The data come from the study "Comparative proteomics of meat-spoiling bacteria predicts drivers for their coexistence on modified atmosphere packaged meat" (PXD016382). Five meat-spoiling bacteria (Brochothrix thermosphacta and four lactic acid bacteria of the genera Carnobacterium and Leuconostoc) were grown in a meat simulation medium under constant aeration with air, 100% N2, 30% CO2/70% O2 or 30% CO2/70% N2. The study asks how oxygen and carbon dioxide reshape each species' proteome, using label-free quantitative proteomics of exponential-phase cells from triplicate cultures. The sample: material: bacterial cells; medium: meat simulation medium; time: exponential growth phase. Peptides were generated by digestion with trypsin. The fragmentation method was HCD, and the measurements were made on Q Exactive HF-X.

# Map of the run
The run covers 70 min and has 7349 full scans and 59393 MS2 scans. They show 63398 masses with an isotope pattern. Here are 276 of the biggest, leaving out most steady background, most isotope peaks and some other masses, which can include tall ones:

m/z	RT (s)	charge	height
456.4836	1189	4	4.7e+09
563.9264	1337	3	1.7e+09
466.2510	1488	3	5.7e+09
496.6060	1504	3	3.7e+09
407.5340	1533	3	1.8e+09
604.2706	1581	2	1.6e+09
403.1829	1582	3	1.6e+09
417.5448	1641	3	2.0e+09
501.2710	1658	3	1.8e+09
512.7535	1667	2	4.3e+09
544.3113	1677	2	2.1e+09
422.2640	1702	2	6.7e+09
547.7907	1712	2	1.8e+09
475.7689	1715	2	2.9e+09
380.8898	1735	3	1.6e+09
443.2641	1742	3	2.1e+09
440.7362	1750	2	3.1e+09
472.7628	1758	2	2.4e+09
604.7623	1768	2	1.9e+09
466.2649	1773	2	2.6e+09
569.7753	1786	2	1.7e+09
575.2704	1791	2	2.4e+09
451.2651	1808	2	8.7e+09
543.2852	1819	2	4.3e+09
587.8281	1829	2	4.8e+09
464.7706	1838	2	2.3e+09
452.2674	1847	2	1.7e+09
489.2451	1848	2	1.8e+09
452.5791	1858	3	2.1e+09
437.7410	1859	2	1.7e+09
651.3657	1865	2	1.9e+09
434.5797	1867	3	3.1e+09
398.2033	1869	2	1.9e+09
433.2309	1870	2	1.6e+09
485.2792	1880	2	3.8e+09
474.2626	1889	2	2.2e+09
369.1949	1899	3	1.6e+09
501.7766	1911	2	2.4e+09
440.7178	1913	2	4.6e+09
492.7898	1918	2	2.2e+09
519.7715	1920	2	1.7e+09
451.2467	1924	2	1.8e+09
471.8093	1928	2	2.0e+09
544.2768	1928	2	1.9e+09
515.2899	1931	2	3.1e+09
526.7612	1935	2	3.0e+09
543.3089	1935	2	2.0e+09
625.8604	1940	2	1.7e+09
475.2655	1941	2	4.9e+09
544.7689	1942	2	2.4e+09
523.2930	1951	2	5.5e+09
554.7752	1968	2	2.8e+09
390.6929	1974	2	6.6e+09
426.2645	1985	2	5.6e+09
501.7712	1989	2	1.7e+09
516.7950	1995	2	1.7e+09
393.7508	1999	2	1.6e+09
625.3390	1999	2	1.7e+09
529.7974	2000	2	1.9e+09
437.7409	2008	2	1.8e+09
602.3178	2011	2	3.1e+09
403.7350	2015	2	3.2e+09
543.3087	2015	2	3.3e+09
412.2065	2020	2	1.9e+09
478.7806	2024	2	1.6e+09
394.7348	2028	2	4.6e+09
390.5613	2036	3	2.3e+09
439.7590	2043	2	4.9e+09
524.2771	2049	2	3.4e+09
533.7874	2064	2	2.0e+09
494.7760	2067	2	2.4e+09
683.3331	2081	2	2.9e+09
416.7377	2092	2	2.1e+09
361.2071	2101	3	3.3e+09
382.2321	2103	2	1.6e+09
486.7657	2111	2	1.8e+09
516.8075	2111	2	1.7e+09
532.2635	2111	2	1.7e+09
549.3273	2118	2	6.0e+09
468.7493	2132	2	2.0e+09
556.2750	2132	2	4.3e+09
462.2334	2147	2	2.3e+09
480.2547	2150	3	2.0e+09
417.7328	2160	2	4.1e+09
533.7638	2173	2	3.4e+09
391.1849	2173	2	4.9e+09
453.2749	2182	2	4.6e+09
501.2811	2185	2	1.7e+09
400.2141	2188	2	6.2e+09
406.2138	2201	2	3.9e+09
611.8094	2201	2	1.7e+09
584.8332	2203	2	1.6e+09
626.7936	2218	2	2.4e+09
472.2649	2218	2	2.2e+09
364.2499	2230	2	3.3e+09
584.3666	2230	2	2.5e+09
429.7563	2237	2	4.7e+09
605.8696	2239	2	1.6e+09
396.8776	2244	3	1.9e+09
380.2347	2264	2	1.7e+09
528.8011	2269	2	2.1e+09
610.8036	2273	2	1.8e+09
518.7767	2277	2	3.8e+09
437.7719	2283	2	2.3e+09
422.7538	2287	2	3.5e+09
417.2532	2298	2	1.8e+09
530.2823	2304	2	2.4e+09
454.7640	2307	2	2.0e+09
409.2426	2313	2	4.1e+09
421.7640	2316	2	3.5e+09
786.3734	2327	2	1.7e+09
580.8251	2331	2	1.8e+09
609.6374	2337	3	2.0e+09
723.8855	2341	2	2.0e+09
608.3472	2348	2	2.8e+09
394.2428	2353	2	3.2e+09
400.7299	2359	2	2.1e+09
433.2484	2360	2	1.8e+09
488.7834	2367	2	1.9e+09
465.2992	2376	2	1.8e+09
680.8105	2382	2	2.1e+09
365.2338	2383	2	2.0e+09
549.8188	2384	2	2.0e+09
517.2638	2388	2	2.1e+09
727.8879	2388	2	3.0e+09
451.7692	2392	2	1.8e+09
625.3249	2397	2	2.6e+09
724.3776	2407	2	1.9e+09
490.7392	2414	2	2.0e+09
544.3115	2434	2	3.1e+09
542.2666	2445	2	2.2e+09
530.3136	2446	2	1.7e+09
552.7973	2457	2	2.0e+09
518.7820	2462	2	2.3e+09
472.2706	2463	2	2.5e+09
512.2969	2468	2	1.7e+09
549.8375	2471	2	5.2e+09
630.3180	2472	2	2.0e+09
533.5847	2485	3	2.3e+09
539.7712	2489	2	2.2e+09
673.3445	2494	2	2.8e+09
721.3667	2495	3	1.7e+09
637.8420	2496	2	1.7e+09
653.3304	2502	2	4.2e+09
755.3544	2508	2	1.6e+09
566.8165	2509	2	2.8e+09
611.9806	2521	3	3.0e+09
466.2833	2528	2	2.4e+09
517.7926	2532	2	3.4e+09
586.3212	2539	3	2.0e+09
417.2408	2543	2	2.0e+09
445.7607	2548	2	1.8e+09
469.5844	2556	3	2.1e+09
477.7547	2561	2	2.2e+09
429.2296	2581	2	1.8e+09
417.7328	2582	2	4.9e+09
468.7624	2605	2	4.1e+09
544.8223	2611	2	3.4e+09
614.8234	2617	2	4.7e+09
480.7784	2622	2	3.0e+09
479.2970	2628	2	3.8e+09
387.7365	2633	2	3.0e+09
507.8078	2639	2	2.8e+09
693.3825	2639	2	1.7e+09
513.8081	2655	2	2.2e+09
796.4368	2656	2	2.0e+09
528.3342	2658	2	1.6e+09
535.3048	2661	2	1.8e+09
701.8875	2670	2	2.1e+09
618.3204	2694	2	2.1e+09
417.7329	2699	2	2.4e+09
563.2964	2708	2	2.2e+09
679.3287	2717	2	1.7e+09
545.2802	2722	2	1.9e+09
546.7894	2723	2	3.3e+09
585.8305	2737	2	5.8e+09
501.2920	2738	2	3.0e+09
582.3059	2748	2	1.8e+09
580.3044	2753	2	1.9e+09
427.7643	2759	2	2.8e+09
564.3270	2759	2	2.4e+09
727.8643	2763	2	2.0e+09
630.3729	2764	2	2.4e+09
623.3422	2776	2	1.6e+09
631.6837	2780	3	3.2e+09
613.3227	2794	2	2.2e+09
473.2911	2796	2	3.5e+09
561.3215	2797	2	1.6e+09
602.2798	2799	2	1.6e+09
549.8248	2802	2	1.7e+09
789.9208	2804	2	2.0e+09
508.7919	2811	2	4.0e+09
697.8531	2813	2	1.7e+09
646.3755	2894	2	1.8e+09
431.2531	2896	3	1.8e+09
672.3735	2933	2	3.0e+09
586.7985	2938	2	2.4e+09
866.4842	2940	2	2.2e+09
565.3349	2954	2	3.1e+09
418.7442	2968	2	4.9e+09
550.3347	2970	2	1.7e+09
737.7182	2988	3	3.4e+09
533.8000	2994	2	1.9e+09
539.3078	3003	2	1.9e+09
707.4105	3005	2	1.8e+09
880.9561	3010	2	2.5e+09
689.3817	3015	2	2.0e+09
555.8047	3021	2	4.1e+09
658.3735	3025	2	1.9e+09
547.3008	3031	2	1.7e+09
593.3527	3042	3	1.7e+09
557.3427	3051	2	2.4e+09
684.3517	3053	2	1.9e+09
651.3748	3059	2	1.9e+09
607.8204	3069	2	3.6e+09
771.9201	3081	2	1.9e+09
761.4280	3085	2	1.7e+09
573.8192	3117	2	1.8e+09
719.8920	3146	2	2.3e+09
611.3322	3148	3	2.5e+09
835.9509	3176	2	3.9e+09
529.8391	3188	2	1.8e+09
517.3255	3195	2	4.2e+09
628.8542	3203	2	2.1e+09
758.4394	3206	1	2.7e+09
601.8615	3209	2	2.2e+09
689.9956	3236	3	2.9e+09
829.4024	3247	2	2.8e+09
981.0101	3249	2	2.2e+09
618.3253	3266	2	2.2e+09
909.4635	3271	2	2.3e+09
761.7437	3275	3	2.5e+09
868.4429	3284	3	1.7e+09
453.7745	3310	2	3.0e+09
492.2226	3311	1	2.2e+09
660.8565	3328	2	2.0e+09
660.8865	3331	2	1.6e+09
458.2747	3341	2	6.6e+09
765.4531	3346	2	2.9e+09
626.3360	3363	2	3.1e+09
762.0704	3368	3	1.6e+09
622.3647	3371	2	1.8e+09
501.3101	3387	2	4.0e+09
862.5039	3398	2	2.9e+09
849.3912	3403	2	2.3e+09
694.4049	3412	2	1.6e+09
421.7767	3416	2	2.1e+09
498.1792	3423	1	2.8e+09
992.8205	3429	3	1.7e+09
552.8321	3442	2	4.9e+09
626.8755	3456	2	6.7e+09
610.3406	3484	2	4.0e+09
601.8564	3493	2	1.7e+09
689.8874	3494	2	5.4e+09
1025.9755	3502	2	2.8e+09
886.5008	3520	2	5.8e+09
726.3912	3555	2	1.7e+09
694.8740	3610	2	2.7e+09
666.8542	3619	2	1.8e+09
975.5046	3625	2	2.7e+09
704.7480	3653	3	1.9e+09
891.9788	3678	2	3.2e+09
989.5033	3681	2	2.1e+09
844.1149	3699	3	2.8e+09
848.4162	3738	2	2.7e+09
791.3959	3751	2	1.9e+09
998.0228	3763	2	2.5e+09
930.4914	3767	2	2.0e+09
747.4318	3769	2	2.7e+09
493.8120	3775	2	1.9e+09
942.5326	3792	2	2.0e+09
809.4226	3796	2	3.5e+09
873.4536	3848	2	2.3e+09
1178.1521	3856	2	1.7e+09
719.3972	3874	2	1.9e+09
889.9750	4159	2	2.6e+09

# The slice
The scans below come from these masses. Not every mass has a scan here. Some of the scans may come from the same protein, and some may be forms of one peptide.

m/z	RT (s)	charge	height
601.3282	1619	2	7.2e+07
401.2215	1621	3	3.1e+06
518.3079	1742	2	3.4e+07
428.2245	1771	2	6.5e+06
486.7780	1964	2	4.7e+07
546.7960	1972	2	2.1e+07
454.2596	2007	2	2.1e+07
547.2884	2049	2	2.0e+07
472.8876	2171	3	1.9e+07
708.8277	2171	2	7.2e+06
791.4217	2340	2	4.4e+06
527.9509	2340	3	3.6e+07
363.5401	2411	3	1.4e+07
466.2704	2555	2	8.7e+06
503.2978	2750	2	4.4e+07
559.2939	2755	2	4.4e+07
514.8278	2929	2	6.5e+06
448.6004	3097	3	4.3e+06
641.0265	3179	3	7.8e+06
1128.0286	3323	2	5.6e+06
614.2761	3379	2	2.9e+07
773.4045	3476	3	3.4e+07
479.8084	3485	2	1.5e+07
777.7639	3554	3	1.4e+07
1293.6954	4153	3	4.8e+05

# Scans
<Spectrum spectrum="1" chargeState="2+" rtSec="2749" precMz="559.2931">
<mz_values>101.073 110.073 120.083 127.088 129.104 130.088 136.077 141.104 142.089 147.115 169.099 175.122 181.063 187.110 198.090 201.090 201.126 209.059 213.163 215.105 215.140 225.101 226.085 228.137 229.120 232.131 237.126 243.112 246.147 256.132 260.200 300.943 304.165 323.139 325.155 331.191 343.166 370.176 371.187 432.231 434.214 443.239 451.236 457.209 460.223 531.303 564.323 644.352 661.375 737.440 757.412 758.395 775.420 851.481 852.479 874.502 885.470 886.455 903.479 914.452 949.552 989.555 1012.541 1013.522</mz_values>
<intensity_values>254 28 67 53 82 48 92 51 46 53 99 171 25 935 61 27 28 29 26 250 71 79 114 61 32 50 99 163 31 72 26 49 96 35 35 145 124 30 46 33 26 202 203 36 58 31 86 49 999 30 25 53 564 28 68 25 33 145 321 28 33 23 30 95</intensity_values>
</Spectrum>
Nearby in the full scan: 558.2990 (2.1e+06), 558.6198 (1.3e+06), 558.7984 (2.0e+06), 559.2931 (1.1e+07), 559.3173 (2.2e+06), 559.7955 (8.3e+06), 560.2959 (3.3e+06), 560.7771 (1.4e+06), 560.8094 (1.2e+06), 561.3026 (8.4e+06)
Top candidate: DVQNPLFER
Posterior probability: 0.99
What each peak is: 101.073 imm Q, 120.083 imm F, 175.122 y1, 187.110 a2, 215.105 b2, 228.137 VQ internal, 243.112 QN internal, 304.165 y2, 325.155 b3-H2O, 331.191 y5++, 343.166 b3, 443.239 y7-H2O++, 451.236 y3, 457.209 b4, 564.323 y4, 644.352 y5-NH3, 661.375 y5, 757.412 y6-H2O, 758.395 y6-NH3, 775.420 y6, 885.470 y7-H2O, 886.455 y7-NH3, 903.479 y7

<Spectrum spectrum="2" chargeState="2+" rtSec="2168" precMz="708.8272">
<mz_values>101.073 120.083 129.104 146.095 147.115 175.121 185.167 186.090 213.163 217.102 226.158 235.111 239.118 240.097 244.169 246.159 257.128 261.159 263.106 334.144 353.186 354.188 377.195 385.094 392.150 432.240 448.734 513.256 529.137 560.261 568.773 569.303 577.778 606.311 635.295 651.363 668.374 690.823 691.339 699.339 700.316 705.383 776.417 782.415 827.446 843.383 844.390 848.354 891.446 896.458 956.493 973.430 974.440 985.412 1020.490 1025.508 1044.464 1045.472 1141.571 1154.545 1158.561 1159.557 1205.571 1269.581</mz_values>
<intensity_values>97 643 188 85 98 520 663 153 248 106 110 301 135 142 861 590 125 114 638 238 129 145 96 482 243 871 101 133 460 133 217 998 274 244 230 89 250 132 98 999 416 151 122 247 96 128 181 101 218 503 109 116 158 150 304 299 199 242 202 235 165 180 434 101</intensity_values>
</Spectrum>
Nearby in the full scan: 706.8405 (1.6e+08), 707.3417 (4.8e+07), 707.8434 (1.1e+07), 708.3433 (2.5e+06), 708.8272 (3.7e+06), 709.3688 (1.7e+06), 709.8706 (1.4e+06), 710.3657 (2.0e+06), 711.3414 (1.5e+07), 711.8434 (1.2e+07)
Top candidate: FDEENNVHWAR
Posterior probability: 0.99
What each peak is: 120.083 imm F, 175.121 y1, 235.111 a2, 246.159 y2, 263.106 b2, 392.150 b3, 432.240 y3, 448.734 y7++, 513.256 y8++, 568.773 y9-H2O++, 569.303 y4, 577.778 y9++, 635.295 y10++, 668.374 y5, 700.316 parent-NH3++, 782.415 y6, 848.354 b7, 896.458 y7, 985.412 b8, 1025.508 y8, 1154.545 y9, 1269.581 y10
Probable second peptide in the scan: VIGQEDAVNM[Oxidation]VAR, charge 2, m/z 709.37; its peaks: 213.163 b2, 606.311 y5, 705.383 y6, 776.417 y7, 891.446 y8, 1020.490 y9, 1205.571 y11

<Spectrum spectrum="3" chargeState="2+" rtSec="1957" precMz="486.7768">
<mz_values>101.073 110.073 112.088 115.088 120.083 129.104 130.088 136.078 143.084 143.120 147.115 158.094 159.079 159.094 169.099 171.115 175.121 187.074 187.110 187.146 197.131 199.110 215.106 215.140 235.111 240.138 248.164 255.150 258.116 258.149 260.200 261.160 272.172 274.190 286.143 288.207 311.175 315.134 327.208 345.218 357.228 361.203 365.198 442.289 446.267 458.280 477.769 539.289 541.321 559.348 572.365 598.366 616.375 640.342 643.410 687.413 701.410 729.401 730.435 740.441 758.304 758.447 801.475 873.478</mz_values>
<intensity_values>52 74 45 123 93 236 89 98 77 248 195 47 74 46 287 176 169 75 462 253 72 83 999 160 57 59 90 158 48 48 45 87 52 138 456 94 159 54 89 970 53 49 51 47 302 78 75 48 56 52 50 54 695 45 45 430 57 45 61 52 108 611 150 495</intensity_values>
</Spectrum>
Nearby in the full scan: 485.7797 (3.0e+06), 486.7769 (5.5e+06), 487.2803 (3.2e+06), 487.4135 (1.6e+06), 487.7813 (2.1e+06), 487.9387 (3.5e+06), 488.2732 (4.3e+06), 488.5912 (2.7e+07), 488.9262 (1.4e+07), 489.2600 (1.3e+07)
Top candidate: VDAAGLTPTK
Posterior probability: 0.99
What each peak is: 115.088 AA-CO internal, 129.104 y1-H2O, 130.088 y1-NH3, 143.084 AA internal, 143.120 GL-CO internal, 147.115 y1, 159.079 DA-CO internal, 171.115 GL internal, 187.074 DA internal, 187.110 a2, 187.146 LT-CO internal, 197.131 LT-H2O internal, 199.110 TP internal, 215.106 b2, 215.140 LT internal, 248.164 y2, 258.149 a3, 286.143 b3, 315.134 DAAG internal, 327.208 y3-H2O, 345.218 y3, 446.267 y4, 477.769 parent-H2O++, 559.348 y5, 598.366 y6-H2O, 616.375 y6, 687.413 y7, 740.441 y8-H2O, 758.447 y8, 873.478 y9

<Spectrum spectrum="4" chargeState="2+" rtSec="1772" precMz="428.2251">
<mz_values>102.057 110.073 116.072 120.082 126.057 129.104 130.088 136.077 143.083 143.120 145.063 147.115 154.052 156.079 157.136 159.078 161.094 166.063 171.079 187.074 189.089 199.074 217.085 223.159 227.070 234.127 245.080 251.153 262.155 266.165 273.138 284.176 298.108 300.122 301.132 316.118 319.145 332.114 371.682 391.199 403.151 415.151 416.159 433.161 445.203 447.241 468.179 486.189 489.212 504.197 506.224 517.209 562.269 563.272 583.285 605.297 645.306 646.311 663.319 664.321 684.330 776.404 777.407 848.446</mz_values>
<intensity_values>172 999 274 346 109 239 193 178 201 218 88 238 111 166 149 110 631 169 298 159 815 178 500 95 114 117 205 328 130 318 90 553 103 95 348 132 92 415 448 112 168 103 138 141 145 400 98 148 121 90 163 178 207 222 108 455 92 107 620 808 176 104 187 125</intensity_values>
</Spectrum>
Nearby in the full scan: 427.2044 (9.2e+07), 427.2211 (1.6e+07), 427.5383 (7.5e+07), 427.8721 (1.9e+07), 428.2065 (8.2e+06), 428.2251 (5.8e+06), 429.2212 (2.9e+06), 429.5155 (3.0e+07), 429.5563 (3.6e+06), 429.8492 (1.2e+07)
Top candidate: LHVDESR
Posterior probability: 0.98
What each peak is: 102.057 imm E, 110.073 imm H, 223.159 a2, 251.153 b2, 262.155 y2, 332.114 DES internal, 371.682 y6++, 391.199 y3, 447.241 b4-H2O, 506.224 y4, 605.297 y5, 663.319 b6-H2O

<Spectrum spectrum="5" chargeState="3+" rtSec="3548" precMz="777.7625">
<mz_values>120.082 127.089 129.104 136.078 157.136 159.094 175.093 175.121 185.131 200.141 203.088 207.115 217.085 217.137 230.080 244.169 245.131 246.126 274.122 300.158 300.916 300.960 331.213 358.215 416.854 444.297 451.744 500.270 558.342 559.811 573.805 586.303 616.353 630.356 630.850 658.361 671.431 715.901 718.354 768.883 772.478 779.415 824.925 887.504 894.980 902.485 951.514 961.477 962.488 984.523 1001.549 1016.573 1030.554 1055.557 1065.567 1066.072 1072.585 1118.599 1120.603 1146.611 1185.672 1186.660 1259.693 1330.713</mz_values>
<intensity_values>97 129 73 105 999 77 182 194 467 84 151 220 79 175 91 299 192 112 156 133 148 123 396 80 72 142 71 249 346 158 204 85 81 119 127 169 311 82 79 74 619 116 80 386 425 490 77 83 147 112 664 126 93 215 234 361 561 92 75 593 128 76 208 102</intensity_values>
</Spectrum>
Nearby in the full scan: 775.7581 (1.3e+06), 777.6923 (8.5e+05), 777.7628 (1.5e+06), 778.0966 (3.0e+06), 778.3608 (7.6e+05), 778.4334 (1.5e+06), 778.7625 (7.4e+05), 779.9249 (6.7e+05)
Top candidate: AIDTTRPFPFLANDTLNIGVR
Posterior probability: 0.99
What each peak is: 120.082 imm F, 157.136 a2, 175.121 y1, 185.131 b2, 217.085 DT internal, 217.137 PF-CO internal, 230.080 ND internal, 245.131 PF internal, 300.158 b3, 331.213 y3, 358.215 PFL internal, 444.297 y4, 451.744 b8++, 500.270 b9++, 558.342 y5, 573.805 b10++, 630.356 b11++, 658.361 b6, 671.431 y6, 772.478 y7, 887.504 y8, 902.485 b8, 984.523 y9-NH3, 1001.549 y9, 1016.573 y18++, 1055.557 y10-NH3, 1065.567 y19-NH3++, 1066.072 y19-NH3++ iso1, 1072.585 y10, 1146.611 b10, 1185.672 y11, 1259.693 b11

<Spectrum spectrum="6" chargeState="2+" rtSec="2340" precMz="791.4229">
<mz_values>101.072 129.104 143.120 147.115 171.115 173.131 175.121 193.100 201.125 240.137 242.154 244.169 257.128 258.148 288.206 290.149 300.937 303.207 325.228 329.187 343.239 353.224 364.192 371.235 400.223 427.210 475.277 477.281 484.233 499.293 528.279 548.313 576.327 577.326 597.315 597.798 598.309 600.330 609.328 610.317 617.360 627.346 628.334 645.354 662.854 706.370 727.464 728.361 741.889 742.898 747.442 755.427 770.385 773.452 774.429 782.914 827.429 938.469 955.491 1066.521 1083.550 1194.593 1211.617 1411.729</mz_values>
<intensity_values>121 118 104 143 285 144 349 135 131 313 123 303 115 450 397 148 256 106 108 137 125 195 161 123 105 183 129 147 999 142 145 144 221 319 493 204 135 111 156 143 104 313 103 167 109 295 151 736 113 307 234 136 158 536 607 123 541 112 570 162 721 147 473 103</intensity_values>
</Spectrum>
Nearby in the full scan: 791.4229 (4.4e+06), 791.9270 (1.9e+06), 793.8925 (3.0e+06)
Top candidate: VASLQQQVMIGHDR
Posterior probability: 0.99
What each peak is: 101.072 imm Q, 143.120 a2, 171.115 b2, 173.131 SL-CO internal, 175.121 y1, 201.125 SL internal, 240.137 b3-H2O, 242.154 LQ internal, 257.128 QQ internal, 258.148 b3, 290.149 y2, 329.187 SLQ internal, 343.239 a4, 353.224 b4-H2O, 371.235 b4, 400.223 ASLQ internal, 427.210 y3, 484.233 y4, 499.293 b5, 597.315 y5, 597.798 y10-NH3++, 662.854 y11++, 706.370 y12++, 728.361 y6, 741.889 y13++, 782.914 parent-NH3++, 827.429 y7, 938.469 y8-NH3, 955.491 y8, 1066.521 y9-NH3, 1083.550 y9, 1194.593 y10-NH3, 1211.617 y10, 1411.729 y12

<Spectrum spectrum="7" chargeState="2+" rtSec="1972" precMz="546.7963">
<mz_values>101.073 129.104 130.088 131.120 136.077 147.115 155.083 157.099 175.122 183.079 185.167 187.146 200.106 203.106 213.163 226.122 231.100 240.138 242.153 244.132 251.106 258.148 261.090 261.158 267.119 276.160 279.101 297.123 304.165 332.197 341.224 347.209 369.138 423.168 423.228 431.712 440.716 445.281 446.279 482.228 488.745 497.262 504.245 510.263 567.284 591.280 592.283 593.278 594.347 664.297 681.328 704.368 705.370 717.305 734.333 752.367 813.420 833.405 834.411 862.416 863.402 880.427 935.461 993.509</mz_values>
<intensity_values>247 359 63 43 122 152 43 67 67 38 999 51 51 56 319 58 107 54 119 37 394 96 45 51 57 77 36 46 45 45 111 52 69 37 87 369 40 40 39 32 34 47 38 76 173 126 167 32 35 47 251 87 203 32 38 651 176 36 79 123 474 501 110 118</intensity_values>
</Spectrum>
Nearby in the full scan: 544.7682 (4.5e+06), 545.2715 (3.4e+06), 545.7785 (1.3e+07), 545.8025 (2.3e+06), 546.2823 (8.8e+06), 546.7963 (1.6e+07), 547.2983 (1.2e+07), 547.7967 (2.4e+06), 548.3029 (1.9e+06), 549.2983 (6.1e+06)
Top candidate: VLQANGSFEK
Posterior probability: 0.99
What each peak is: 101.073 imm Q, 129.104 y1-H2O, 130.088 y1-NH3, 147.115 y1, 185.167 a2, 200.106 QA internal, 213.163 b2, 242.153 LQ internal, 258.148 y2-H2O, 276.160 y2, 341.224 b3, 423.228 y3, 431.712 y8-H2O++, 440.716 y8++, 488.745 y9-NH3++, 497.262 y9++, 510.263 y4, 567.284 y5, 664.297 y6-NH3, 681.328 y6, 752.367 y7, 862.416 y8-H2O, 863.402 y8-NH3, 880.427 y8, 993.509 y9
Probable second peptide in the scan: GVTELSAEER, charge 2, m/z 545.78; its peaks: 157.099 b2, 175.122 y1, 304.165 y2, 504.245 y4, 591.280 y5, 704.368 y6, 833.405 y7

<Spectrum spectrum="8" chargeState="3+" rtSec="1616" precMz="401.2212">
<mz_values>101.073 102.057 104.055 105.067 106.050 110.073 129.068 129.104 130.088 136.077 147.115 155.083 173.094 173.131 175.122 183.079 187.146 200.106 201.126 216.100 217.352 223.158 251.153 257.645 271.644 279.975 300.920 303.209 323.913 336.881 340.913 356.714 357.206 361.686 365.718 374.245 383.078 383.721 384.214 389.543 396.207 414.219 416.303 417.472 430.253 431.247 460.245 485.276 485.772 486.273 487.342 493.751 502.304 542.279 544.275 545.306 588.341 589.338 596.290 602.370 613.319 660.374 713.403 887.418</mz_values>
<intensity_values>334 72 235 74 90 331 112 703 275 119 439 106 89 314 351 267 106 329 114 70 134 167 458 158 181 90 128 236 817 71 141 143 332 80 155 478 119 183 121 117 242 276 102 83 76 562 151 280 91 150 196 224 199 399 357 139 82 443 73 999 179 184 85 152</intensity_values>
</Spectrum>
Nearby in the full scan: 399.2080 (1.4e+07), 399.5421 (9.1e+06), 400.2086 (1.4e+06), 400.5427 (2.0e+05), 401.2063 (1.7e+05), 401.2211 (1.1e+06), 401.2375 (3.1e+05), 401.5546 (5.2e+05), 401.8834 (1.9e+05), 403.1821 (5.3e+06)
Top candidate: HLYQASQAGVK
Posterior probability: 0.99
What each peak is: 101.073 imm Q, 110.073 imm H, 129.104 y1-H2O, 130.088 y1-NH3, 136.077 imm Y, 147.115 y1, 223.158 a2, 251.153 b2, 271.644 b4++, 303.209 y3, 374.245 y4, 396.207 b3-H2O, 414.219 b3, 485.276 y5-NH3, 502.304 y5, 542.279 b4, 589.338 y6, 596.290 b5-NH3, 613.319 b5, 660.374 y7

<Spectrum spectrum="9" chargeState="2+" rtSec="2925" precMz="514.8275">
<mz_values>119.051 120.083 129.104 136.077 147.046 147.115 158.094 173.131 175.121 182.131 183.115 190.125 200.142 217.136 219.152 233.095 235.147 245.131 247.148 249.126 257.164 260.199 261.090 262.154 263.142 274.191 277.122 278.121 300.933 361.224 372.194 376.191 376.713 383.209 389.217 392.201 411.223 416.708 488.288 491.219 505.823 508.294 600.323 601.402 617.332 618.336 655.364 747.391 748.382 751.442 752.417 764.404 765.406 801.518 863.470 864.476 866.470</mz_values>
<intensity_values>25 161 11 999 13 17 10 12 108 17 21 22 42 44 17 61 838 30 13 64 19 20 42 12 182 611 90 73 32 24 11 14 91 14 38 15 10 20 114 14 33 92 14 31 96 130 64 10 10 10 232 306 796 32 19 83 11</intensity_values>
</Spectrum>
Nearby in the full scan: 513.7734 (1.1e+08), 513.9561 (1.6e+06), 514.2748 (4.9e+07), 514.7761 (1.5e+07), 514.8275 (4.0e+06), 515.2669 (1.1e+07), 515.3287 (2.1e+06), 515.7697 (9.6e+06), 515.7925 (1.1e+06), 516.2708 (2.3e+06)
Top candidate: QVTVLVEIK
Posterior probability: 0.35
What each peak is: 147.115 y1, 200.142 a2, 260.199 y2, 411.223 b4-NH3, 505.823 parent-H2O++, 601.402 y5, 751.442 b7-H2O, 752.417 b7-NH3, 801.518 y7

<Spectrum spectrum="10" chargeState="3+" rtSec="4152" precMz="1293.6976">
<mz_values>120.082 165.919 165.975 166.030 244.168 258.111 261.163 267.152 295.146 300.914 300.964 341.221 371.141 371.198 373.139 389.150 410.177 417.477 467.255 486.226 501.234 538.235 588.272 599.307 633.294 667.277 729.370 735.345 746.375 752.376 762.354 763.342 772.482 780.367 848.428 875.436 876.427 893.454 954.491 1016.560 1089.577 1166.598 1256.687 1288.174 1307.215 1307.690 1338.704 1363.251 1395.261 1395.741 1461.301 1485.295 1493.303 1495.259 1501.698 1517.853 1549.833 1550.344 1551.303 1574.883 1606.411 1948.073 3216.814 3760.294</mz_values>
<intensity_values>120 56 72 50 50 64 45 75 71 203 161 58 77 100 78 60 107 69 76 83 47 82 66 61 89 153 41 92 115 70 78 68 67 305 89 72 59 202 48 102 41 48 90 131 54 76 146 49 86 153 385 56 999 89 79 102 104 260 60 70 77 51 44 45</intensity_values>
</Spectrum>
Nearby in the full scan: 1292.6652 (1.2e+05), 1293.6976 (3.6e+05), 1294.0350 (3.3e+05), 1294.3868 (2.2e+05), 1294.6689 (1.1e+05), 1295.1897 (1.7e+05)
Top candidate: FFDQELLPVLTPM[Oxidation]AIDTTRPFPFLANDTLNIGVR selected as M+1
Posterior probability: 0.85
What each peak is: 120.082 imm F, 258.111 QE internal, 261.163 FL internal, 267.152 a2, 295.146 b2, 341.221 LNI internal, 371.198 QEL internal, 373.139 DQE internal, 410.177 b3, 486.226 DQEL internal, 538.235 b4, 667.277 b5, 762.354 b6-H2O, 763.342 b6-NH3, 772.482 y7, 780.367 b6, 875.436 b7-H2O, 876.427 b7-NH3, 893.454 b7, 1016.560 y18++, 1089.577 b9, 1288.174 y23++, 1338.704 y24++, 1363.251 y25-CH4SO++, 1395.261 y25++, 1493.303 y27++, 1517.853 y28-CH4SO++, 1549.833 y28++, 1550.344 y28++ iso1, 1606.411 y29++

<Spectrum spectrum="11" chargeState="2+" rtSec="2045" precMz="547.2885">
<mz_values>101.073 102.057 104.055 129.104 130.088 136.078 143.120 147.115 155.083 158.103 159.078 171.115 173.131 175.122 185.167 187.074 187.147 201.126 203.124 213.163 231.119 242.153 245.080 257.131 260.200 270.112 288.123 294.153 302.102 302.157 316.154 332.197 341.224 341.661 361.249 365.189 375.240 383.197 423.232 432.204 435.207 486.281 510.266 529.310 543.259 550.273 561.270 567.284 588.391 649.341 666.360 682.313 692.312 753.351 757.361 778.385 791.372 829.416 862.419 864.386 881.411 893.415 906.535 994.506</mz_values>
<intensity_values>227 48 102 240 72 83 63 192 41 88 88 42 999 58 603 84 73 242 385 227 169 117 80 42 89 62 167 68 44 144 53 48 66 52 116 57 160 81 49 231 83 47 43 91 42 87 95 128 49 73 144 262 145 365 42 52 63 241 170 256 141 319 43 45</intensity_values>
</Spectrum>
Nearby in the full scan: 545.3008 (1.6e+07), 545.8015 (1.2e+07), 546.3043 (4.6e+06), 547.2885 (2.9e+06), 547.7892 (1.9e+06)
Relative to scan 7, this peptide measures about 0.98 Da heavier. Recurring here: scan 7's b2, b3, y1, y3, y4 and y5. Moved by the same mass: that scan's y6 to 682.313, y7 to 753.351, y8 to 881.411, y9 to 994.506.
Top candidate: VLQAN[Deamidated]GSFEK
Posterior probability: 0.99
What each peak is: 101.073 imm Q, 102.057 imm E, 129.104 y1-H2O, 130.088 y1-NH3, 147.115 y1, 185.167 a2, 213.163 b2, 341.224 b3, 341.661 y6++, 423.232 y3, 432.204 y8-H2O++, 510.266 y4, 567.284 y5, 682.313 y6, 753.351 y7, 864.386 y8-NH3, 881.411 y8, 994.506 y9

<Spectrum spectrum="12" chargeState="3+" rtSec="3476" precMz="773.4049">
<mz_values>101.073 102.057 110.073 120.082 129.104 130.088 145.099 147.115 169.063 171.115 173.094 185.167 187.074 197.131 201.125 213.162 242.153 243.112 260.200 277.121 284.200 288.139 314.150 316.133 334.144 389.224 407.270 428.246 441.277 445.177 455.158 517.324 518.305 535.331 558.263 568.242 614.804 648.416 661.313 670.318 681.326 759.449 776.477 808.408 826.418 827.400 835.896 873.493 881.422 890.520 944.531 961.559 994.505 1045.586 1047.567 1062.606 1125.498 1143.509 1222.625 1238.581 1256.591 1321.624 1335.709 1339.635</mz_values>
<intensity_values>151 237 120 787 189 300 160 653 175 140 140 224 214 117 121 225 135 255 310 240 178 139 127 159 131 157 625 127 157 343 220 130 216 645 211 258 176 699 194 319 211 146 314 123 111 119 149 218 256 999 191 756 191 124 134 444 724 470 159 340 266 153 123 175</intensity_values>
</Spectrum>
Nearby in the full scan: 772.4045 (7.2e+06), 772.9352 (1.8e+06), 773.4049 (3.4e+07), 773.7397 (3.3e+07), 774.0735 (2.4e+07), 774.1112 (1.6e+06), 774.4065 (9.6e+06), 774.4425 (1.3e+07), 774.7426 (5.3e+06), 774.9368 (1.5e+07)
Top candidate: EGFELLHSDDLTANQIQFLK
Posterior probability: 0.99
What each peak is: 101.073 imm Q, 102.057 a1, 110.073 imm H, 120.082 imm F, 129.104 y1-H2O, 130.088 y1-NH3, 145.099 TA-CO internal, 147.115 y1, 169.063 b2-H2O, 173.094 TA internal, 187.074 b2, 242.153 QI internal, 243.112 NQ internal, 260.200 y2, 277.121 FE internal, 314.150 ANQ internal, 316.133 b3-H2O, 334.144 b3, 389.224 IQF internal, 407.270 y3, 445.177 b4-H2O, 455.158 HSDD internal, 517.324 y4-H2O, 518.305 y4-NH3, 535.331 y4, 558.263 b5-H2O, 648.416 y5, 670.318 b12-H2O++, 759.449 y6-NH3, 776.477 y6, 808.408 b7-H2O, 826.418 b7, 835.896 b15++, 873.493 y7-NH3, 890.520 y7, 944.531 y8-NH3, 961.559 y8, 1045.586 y9-NH3, 1062.606 y9, 1125.498 b10-H2O, 1143.509 b10, 1238.581 b11-H2O, 1256.591 b11, 1339.635 b12-H2O

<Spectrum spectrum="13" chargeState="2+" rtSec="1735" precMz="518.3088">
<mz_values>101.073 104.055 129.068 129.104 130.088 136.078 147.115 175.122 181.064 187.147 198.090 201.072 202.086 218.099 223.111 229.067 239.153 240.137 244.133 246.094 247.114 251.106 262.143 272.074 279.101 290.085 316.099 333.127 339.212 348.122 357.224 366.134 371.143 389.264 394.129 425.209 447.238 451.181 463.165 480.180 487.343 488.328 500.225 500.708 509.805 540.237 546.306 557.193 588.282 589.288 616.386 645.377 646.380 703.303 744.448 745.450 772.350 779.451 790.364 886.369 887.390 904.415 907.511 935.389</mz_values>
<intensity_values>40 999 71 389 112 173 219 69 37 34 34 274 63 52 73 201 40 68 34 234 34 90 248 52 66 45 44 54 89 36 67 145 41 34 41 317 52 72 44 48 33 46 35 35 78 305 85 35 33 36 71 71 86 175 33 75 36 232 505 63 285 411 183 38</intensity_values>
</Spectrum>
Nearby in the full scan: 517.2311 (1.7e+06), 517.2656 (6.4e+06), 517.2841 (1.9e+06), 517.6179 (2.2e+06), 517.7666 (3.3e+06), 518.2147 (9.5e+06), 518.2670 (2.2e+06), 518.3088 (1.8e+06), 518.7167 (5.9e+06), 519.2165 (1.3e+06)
Top candidate: KQYQVLTR
Posterior probability: 0.90
What each peak is: 101.073 imm Q, 136.078 imm Y, 175.122 y1, 239.153 b2-H2O, 240.137 b2-NH3, 488.328 y4, 616.386 y5, 779.451 y6, 907.511 y7
Probable second peptide in the scan: MNSYDYDK, charge 2, m/z 518.21; its peaks: 147.115 y1, 246.094 b2, 262.143 y2, 333.127 b3, 425.209 y3, 540.237 y4, 703.303 y5

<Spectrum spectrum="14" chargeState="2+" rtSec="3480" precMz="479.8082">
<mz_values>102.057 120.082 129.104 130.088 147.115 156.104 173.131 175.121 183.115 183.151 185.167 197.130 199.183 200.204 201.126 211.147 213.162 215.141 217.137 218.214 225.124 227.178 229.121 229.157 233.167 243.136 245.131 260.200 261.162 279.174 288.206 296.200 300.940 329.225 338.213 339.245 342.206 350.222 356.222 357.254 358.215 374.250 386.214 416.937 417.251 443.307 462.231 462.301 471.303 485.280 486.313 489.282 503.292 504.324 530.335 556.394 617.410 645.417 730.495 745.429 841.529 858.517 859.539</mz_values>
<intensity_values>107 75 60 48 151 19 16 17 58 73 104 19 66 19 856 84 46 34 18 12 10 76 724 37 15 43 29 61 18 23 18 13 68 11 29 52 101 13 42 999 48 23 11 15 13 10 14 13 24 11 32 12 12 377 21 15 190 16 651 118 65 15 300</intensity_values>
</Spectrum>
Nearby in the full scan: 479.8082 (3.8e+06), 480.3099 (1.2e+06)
Top candidate: VELLFPLK
Posterior probability: 0.99
What each peak is: 102.057 imm E, 120.082 imm F, 129.104 y1-H2O, 130.088 y1-NH3, 147.115 y1, 183.151 PL-CO internal, 199.183 LL-CO internal, 201.126 a2, 211.147 PL internal, 215.141 EL-CO internal, 217.137 FP-CO internal, 225.124 EL-H2O internal, 227.178 LL internal, 229.121 b2, 233.167 LF-CO internal, 243.136 EL internal, 245.131 FP internal, 260.200 y2, 261.162 LF internal, 338.213 ELL-H2O internal, 339.245 y3-H2O, 342.206 b3, 356.222 ELL internal, 357.254 y3, 358.215 LFP internal, 374.250 LLF internal, 471.303 LLFP internal, 486.313 y4-H2O, 503.292 ELLF internal, 504.324 y4, 617.410 y5, 730.495 y6, 841.529 y7-H2O, 859.539 y7

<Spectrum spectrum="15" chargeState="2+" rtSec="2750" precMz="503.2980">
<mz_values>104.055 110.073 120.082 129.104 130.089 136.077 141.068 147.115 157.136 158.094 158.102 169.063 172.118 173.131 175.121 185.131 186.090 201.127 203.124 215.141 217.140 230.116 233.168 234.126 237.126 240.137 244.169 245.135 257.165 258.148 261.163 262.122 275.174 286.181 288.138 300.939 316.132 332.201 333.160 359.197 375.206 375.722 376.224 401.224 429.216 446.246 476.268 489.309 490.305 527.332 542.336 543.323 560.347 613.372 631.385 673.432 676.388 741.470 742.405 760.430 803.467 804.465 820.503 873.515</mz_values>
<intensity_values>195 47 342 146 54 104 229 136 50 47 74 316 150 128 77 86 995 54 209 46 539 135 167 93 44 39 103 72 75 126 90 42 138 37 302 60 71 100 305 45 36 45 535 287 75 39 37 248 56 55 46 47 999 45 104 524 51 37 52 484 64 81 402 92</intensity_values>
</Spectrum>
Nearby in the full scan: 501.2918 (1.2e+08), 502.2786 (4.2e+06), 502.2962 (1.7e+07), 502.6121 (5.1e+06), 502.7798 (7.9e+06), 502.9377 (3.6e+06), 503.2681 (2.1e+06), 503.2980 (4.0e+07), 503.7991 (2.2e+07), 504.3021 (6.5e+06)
Top candidate: ANFLAITQK
Posterior probability: 0.99
What each peak is: 120.082 imm F, 129.104 y1-H2O, 130.089 y1-NH3, 147.115 y1, 157.136 LA-CO internal, 158.094 a2, 169.063 b2-NH3, 185.131 LA internal, 186.090 b2, 215.141 IT internal, 230.116 TQ internal, 233.168 FL-CO internal, 234.126 NF-CO internal, 257.165 y2-H2O, 258.148 y2-NH3, 261.163 FL internal, 262.122 NF internal, 275.174 y2, 286.181 AIT internal, 316.132 b3-NH3, 332.201 FLA internal, 333.160 b3, 359.197 y3-NH3, 375.206 NFL internal, 376.224 y3, 429.216 b4-NH3, 446.246 b4, 489.309 y4, 542.336 y5-H2O, 543.323 y5-NH3, 560.347 y5, 673.432 y6, 820.503 y7

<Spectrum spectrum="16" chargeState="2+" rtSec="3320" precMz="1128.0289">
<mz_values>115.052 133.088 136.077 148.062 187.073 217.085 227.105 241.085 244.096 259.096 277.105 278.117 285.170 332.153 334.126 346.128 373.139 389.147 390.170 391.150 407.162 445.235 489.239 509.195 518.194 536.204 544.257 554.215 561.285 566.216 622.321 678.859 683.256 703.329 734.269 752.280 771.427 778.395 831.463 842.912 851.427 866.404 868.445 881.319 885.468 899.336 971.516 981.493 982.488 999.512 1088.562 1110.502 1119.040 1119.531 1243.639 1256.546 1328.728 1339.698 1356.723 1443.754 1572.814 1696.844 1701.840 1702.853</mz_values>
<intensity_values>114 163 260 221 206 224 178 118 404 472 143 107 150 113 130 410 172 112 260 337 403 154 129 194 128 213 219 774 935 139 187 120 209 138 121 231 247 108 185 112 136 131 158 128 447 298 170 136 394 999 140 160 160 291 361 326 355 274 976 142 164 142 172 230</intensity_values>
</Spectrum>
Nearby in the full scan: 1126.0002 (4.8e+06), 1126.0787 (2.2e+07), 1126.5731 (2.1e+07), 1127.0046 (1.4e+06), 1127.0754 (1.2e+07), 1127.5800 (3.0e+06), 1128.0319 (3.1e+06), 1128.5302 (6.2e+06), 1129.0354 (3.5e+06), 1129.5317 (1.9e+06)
Top candidate: QRFEPLNNPFISEEYGGEE
Posterior probability: 0.99
What each peak is: 115.052 GG internal, 136.077 imm Y, 148.062 y1, 187.073 GE internal, 217.085 SE internal, 227.105 EP internal, 244.096 GGE internal, 259.096 y2-H2O, 277.105 y2, 278.117 YGG internal, 285.170 b2, 334.126 y3, 346.128 SEE internal, 373.139 y4-H2O, 391.150 y4, 407.162 EYGG internal, 509.195 SEEY internal, 536.204 y5-H2O, 544.257 b4-NH3, 554.215 y5, 561.285 b4, 622.321 b10++, 678.859 b11++, 683.256 y6, 771.427 b6, 778.395 b13-NH3++, 842.912 b14-NH3++, 851.427 b14++, 868.445 b7-NH3, 881.319 y8-H2O, 885.468 b7, 899.336 y8, 971.516 a8, 981.493 b8-H2O, 982.488 b8-NH3, 999.512 b8, 1243.639 b10, 1256.546 y11, 1328.728 a11, 1339.698 b11-NH3, 1356.723 b11, 1443.754 b12, 1701.840 b14, 1702.853 b14 iso1

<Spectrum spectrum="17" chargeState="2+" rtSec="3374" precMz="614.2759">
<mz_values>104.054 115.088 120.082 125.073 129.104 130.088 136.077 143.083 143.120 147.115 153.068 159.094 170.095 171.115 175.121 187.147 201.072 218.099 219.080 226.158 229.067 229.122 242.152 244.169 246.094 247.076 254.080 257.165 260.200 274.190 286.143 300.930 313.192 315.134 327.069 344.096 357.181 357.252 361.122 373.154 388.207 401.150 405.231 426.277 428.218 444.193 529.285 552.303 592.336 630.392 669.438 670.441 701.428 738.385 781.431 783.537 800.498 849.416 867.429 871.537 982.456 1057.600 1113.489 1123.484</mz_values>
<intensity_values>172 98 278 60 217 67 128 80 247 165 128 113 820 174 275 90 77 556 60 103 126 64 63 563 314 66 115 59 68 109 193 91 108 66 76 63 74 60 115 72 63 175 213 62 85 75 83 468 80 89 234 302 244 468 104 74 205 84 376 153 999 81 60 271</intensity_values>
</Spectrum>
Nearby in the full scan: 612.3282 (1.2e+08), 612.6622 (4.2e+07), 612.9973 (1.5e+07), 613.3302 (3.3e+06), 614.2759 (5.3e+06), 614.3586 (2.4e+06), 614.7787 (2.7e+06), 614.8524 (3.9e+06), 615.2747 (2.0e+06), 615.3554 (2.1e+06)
Top candidate: NMDEWFMVR
Posterior probability: 0.99
What each peak is: 104.054 imm M, 120.082 imm F, 159.094 imm W, 175.121 y1, 218.099 a2, 219.080 MD-CO internal, 229.067 b2-NH3, 246.094 b2, 247.076 MD internal, 257.165 y2-NH3, 274.190 y2, 344.096 b3-NH3, 361.122 b3, 388.207 y3-NH3, 405.231 y3, 552.303 y4, 738.385 y5, 849.416 y6-H2O, 867.429 y6, 982.456 y7, 1113.489 y8

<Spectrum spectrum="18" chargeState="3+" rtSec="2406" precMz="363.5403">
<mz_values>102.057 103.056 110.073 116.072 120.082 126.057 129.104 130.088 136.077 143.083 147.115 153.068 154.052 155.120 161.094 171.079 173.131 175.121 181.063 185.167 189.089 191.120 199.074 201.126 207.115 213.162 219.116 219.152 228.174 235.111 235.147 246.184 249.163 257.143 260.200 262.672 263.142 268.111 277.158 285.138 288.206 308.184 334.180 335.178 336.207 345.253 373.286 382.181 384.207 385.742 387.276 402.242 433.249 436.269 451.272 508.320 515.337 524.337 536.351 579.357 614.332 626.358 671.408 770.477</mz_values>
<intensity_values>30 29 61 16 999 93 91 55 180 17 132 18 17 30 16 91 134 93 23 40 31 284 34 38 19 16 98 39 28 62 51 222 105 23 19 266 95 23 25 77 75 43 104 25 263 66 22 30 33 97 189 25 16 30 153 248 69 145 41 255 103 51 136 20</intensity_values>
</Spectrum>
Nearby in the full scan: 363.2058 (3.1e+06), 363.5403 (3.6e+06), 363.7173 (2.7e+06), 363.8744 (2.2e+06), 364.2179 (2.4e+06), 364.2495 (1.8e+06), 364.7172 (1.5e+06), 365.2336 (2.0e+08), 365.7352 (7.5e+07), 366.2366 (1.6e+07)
Top candidate: ESTVFHVIR selected as M+1
Posterior probability: 0.99
What each peak is: 102.057 a1, 110.073 imm H, 120.082 imm F, 173.131 TV-CO internal, 175.121 y1, 185.167 VI-CO internal, 189.089 a2, 199.074 b2-H2O, 201.126 TV internal, 213.162 VI internal, 257.143 FH-CO internal, 262.672 y4++, 285.138 FH internal, 288.206 y2, 336.207 y5++, 384.207 VFH internal, 385.742 y6++, 387.276 y3, 436.269 y7++, 524.337 y4, 671.408 y5, 770.477 y6

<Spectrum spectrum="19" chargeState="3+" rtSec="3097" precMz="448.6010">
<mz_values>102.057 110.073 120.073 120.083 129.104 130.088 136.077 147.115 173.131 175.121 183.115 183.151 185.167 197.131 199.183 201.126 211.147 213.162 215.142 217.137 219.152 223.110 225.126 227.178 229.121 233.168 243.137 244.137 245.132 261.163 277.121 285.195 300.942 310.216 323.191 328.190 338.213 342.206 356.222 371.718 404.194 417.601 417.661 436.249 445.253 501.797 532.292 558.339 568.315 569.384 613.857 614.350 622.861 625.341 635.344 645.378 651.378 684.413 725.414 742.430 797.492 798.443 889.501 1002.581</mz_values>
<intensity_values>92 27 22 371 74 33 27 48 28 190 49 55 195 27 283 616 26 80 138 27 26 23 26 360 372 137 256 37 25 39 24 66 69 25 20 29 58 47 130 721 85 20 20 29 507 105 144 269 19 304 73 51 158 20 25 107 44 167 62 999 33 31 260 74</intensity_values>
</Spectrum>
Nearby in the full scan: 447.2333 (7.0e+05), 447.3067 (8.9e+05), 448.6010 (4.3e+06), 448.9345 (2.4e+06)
Compared with scan 14, this peptide measures about 385.18 Da heavier. Recurring here: that scan's b2 and b3. Moved by the same mass: scan 14's y1 to 532.292 (y4 here), y2 to 645.378 (y5 here), y3 to 742.430 (y6 here), y4 to 889.501 (y7 here), y5 to 1002.581 (y8 here).
Top candidate: VELLFPLKNDR
Posterior probability: 0.99
What each peak is: 102.057 imm E, 120.083 imm F, 175.121 y1, 183.151 PL-CO internal, 199.183 LL-CO internal, 201.126 a2, 211.147 PL internal, 215.142 EL-CO internal, 217.137 FP-CO internal, 225.126 EL-H2O internal, 227.178 LL internal, 229.121 b2, 233.168 LF-CO internal, 243.137 EL internal, 245.132 FP internal, 261.163 LF internal, 323.191 y5++, 338.213 ELL-H2O internal, 342.206 b3, 356.222 ELL internal, 371.718 y6++, 404.194 y3, 436.249 y7-H2O++, 445.253 y7++, 501.797 y8++, 532.292 y4, 558.339 y9++, 568.315 PLKND internal, 613.857 y10-H2O++, 614.350 y10-NH3++, 622.861 y10++, 645.378 y5, 742.430 y6, 889.501 y7, 1002.581 y8

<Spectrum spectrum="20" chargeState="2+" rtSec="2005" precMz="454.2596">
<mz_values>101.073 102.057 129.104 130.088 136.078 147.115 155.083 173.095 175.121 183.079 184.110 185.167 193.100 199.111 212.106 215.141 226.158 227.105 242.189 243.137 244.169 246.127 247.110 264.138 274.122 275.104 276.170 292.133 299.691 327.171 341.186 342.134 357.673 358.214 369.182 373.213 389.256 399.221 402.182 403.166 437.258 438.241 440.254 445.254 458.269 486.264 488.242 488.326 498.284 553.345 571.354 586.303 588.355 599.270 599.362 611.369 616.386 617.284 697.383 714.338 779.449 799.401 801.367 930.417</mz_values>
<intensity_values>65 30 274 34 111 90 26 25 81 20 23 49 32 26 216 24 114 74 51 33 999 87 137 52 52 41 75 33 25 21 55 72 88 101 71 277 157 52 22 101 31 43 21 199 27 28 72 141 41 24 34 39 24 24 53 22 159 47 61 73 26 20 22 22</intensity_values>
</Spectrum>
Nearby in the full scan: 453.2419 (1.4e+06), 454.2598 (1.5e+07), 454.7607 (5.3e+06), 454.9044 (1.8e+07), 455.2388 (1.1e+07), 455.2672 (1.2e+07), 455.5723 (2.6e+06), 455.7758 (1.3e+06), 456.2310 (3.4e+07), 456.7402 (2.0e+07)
Compared with scan 13, the neutral mass is about 128.10 Da lighter. Shared peaks include that scan's y1, y4, y5 and y6.
Top candidate: QYQVLTR
Posterior probability: 0.99
What each peak is: 101.073 a1, 136.078 imm Y, 175.121 y1, 264.138 a2, 274.122 b2-H2O, 275.104 b2-NH3, 276.170 y2, 292.133 b2, 299.691 y5-H2O++, 389.256 y3, 402.182 b3-H2O, 403.166 b3-NH3, 445.254 parent-H2O++, 488.326 y4, 599.362 y5-NH3, 616.386 y5, 779.449 y6

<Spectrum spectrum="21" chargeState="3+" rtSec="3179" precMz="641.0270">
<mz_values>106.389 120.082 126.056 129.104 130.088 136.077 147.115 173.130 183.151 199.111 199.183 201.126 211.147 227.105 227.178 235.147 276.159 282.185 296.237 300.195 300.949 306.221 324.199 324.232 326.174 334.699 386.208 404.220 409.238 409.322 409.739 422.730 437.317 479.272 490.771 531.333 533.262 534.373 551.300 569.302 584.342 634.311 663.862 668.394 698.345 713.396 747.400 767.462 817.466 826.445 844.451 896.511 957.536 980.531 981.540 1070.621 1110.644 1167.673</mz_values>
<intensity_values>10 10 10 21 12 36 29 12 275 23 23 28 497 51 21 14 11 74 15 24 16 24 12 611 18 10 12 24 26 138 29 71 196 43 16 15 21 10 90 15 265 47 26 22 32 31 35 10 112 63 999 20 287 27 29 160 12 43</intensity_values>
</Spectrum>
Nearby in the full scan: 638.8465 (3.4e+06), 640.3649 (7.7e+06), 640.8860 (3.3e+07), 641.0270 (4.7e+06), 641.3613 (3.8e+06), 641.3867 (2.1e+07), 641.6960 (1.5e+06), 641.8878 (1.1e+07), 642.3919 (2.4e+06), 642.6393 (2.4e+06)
Top candidate: VGIPEVSETIEVHSIVGR
Posterior probability: 0.90
What each peak is: 129.104 a2, 334.699 y6++, 531.333 y5, 551.300 y15+++, 663.862 y12++, 668.394 y6, 713.396 y13++, 767.462 y7, 826.445 y15++, 896.511 y8, 1110.644 y10
Probable second peptide in the scan: LPILPLTEQEK, charge 2, m/z 640.89; its peaks: 147.115 y1, 211.147 b2, 276.159 y2, 324.232 b3, 404.220 y3, 437.317 b4, 533.262 y4, 534.373 b5, 634.311 y5, 747.400 y6, 844.451 y7, 957.536 y8, 1070.621 y9, 1167.673 y10

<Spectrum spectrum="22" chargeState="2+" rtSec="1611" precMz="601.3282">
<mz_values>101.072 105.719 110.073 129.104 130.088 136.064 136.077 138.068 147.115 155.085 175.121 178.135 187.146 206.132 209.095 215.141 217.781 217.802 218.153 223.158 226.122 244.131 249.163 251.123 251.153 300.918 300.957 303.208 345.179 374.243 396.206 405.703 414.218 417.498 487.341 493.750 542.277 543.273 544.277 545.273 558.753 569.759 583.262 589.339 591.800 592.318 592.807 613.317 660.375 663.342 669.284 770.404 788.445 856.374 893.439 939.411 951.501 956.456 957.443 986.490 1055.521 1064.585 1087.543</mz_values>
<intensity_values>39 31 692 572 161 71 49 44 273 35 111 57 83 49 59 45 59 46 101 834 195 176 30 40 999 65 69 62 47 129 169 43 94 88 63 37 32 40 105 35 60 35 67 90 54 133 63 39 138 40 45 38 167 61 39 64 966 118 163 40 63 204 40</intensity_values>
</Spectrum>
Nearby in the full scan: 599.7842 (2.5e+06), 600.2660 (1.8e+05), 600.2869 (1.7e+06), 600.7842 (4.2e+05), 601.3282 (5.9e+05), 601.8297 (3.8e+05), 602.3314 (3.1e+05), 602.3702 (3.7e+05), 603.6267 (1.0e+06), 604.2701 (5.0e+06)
The same neutral mass as scan 8, at another charge and at about the same time. Recurring here: scan 8's b3, b4, b5, y1, y3, y4, y6 and y7.
Top candidate: HLYQASQAGVK
Posterior probability: 0.99
What each peak is: 101.072 imm Q, 110.073 imm H, 129.104 y1-H2O, 130.088 y1-NH3, 136.077 imm Y, 147.115 y1, 223.158 a2, 251.153 b2, 303.208 y3, 374.243 y4, 396.206 b3-H2O, 405.703 b7-H2O++, 414.218 b3, 542.277 b4, 589.339 y6, 592.318 parent-H2O++, 592.807 parent-NH3++, 613.317 b5, 660.375 y7, 788.445 y8, 951.501 y9, 956.456 b9, 1064.585 y10

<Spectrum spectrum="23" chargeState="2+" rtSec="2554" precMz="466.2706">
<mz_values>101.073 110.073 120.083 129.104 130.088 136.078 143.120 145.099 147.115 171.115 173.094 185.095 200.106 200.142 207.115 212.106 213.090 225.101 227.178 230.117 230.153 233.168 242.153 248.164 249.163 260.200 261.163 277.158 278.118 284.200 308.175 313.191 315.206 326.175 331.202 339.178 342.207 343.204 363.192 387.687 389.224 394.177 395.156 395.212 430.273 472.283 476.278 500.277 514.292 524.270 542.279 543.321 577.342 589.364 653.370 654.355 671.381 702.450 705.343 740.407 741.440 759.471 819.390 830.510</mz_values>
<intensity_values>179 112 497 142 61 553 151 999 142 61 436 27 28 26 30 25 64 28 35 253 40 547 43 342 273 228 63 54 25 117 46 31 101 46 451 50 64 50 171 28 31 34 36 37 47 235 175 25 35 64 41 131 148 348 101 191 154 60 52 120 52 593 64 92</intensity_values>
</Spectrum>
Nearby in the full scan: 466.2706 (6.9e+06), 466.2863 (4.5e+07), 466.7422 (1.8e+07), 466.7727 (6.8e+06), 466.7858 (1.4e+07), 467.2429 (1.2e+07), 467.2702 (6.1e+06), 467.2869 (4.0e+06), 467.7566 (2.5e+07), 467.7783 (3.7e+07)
Top candidate: FIQAPDLK
Posterior probability: 0.99
What each peak is: 101.073 imm Q, 120.083 imm F, 129.104 y1-H2O, 130.088 y1-NH3, 147.115 y1, 233.168 a2, 260.200 y2, 261.163 b2, 313.191 IQA internal, 326.175 PDL internal, 389.224 b3, 472.283 y4, 543.321 y5, 653.370 y6-H2O, 654.355 y6-NH3, 671.381 y6
Probable second peptide in the scan: TAGILLDTK, charge 2, m/z 466.28; its peaks: 173.094 b2, 230.117 b3, 248.164 y2, 343.204 b4, 363.192 y3, 476.278 y4, 589.364 y5, 702.450 y6, 759.471 y7, 830.510 y8

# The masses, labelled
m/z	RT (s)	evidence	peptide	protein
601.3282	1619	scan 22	HLYQASQAGVK	ppk
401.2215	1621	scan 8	HLYQASQAGVK	ppk
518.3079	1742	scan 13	KQYQVLTR	ppk
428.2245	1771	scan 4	LHVDESR	ppk
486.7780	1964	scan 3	VDAAGLTPTK	ppk
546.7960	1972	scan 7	VLQANGSFEK	ppk
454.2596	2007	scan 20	QYQVLTR	ppk
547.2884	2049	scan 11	VLQAN[Deamidated]GSFEK	ppk
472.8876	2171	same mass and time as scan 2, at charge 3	FDEENNVHWAR	ppk
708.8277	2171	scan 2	FDEENNVHWAR	ppk
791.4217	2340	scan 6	VASLQQQVMIGHDR	ppk
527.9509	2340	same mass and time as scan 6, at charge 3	VASLQQQVMIGHDR	ppk
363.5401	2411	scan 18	ESTVFHVIR selected as M+1	ppk
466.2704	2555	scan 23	FIQAPDLK	ppk
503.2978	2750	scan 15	ANFLAITQK	ppk
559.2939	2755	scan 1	DVQNPLFER	ppk
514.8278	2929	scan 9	QVTVLVEIK (only a guess)	ppk, if the peptide is right
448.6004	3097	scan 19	VELLFPLKNDR	ppk
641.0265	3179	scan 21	VGIPEVSETIEVHSIVGR	ppk
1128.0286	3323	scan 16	QRFEPLNNPFISEEYGGEE	ppk
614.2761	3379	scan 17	NMDEWFMVR	ppk
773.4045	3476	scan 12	EGFELLHSDDLTANQIQFLK	ppk
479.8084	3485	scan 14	VELLFPLK	ppk
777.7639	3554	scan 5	AIDTTRPFPFLANDTLNIGVR	ppk
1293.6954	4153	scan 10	FFDQELLPVLTPM[Oxidation]AIDTTRPFPFLANDTLNIGVR selected as M+1	ppk

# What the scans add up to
- Scans 1, 2, 3, 4, 5, 6, 7, 8, 10, 11, 12, 13, 14, 15, 16, 17, 18, 19, 20, 21, 22 and 23: 20 peptides of Polyphosphate kinase (ppk, A0A9Q3SWY4). These scans cover residues 30-80, 95-102, 111-130, 132-165, 220-228, 280-286, 305-312, 403-413, 545-555, 568-585, 619-629, 650-659 and 696-714 of its 714 residues. Scan 9 may belong here too.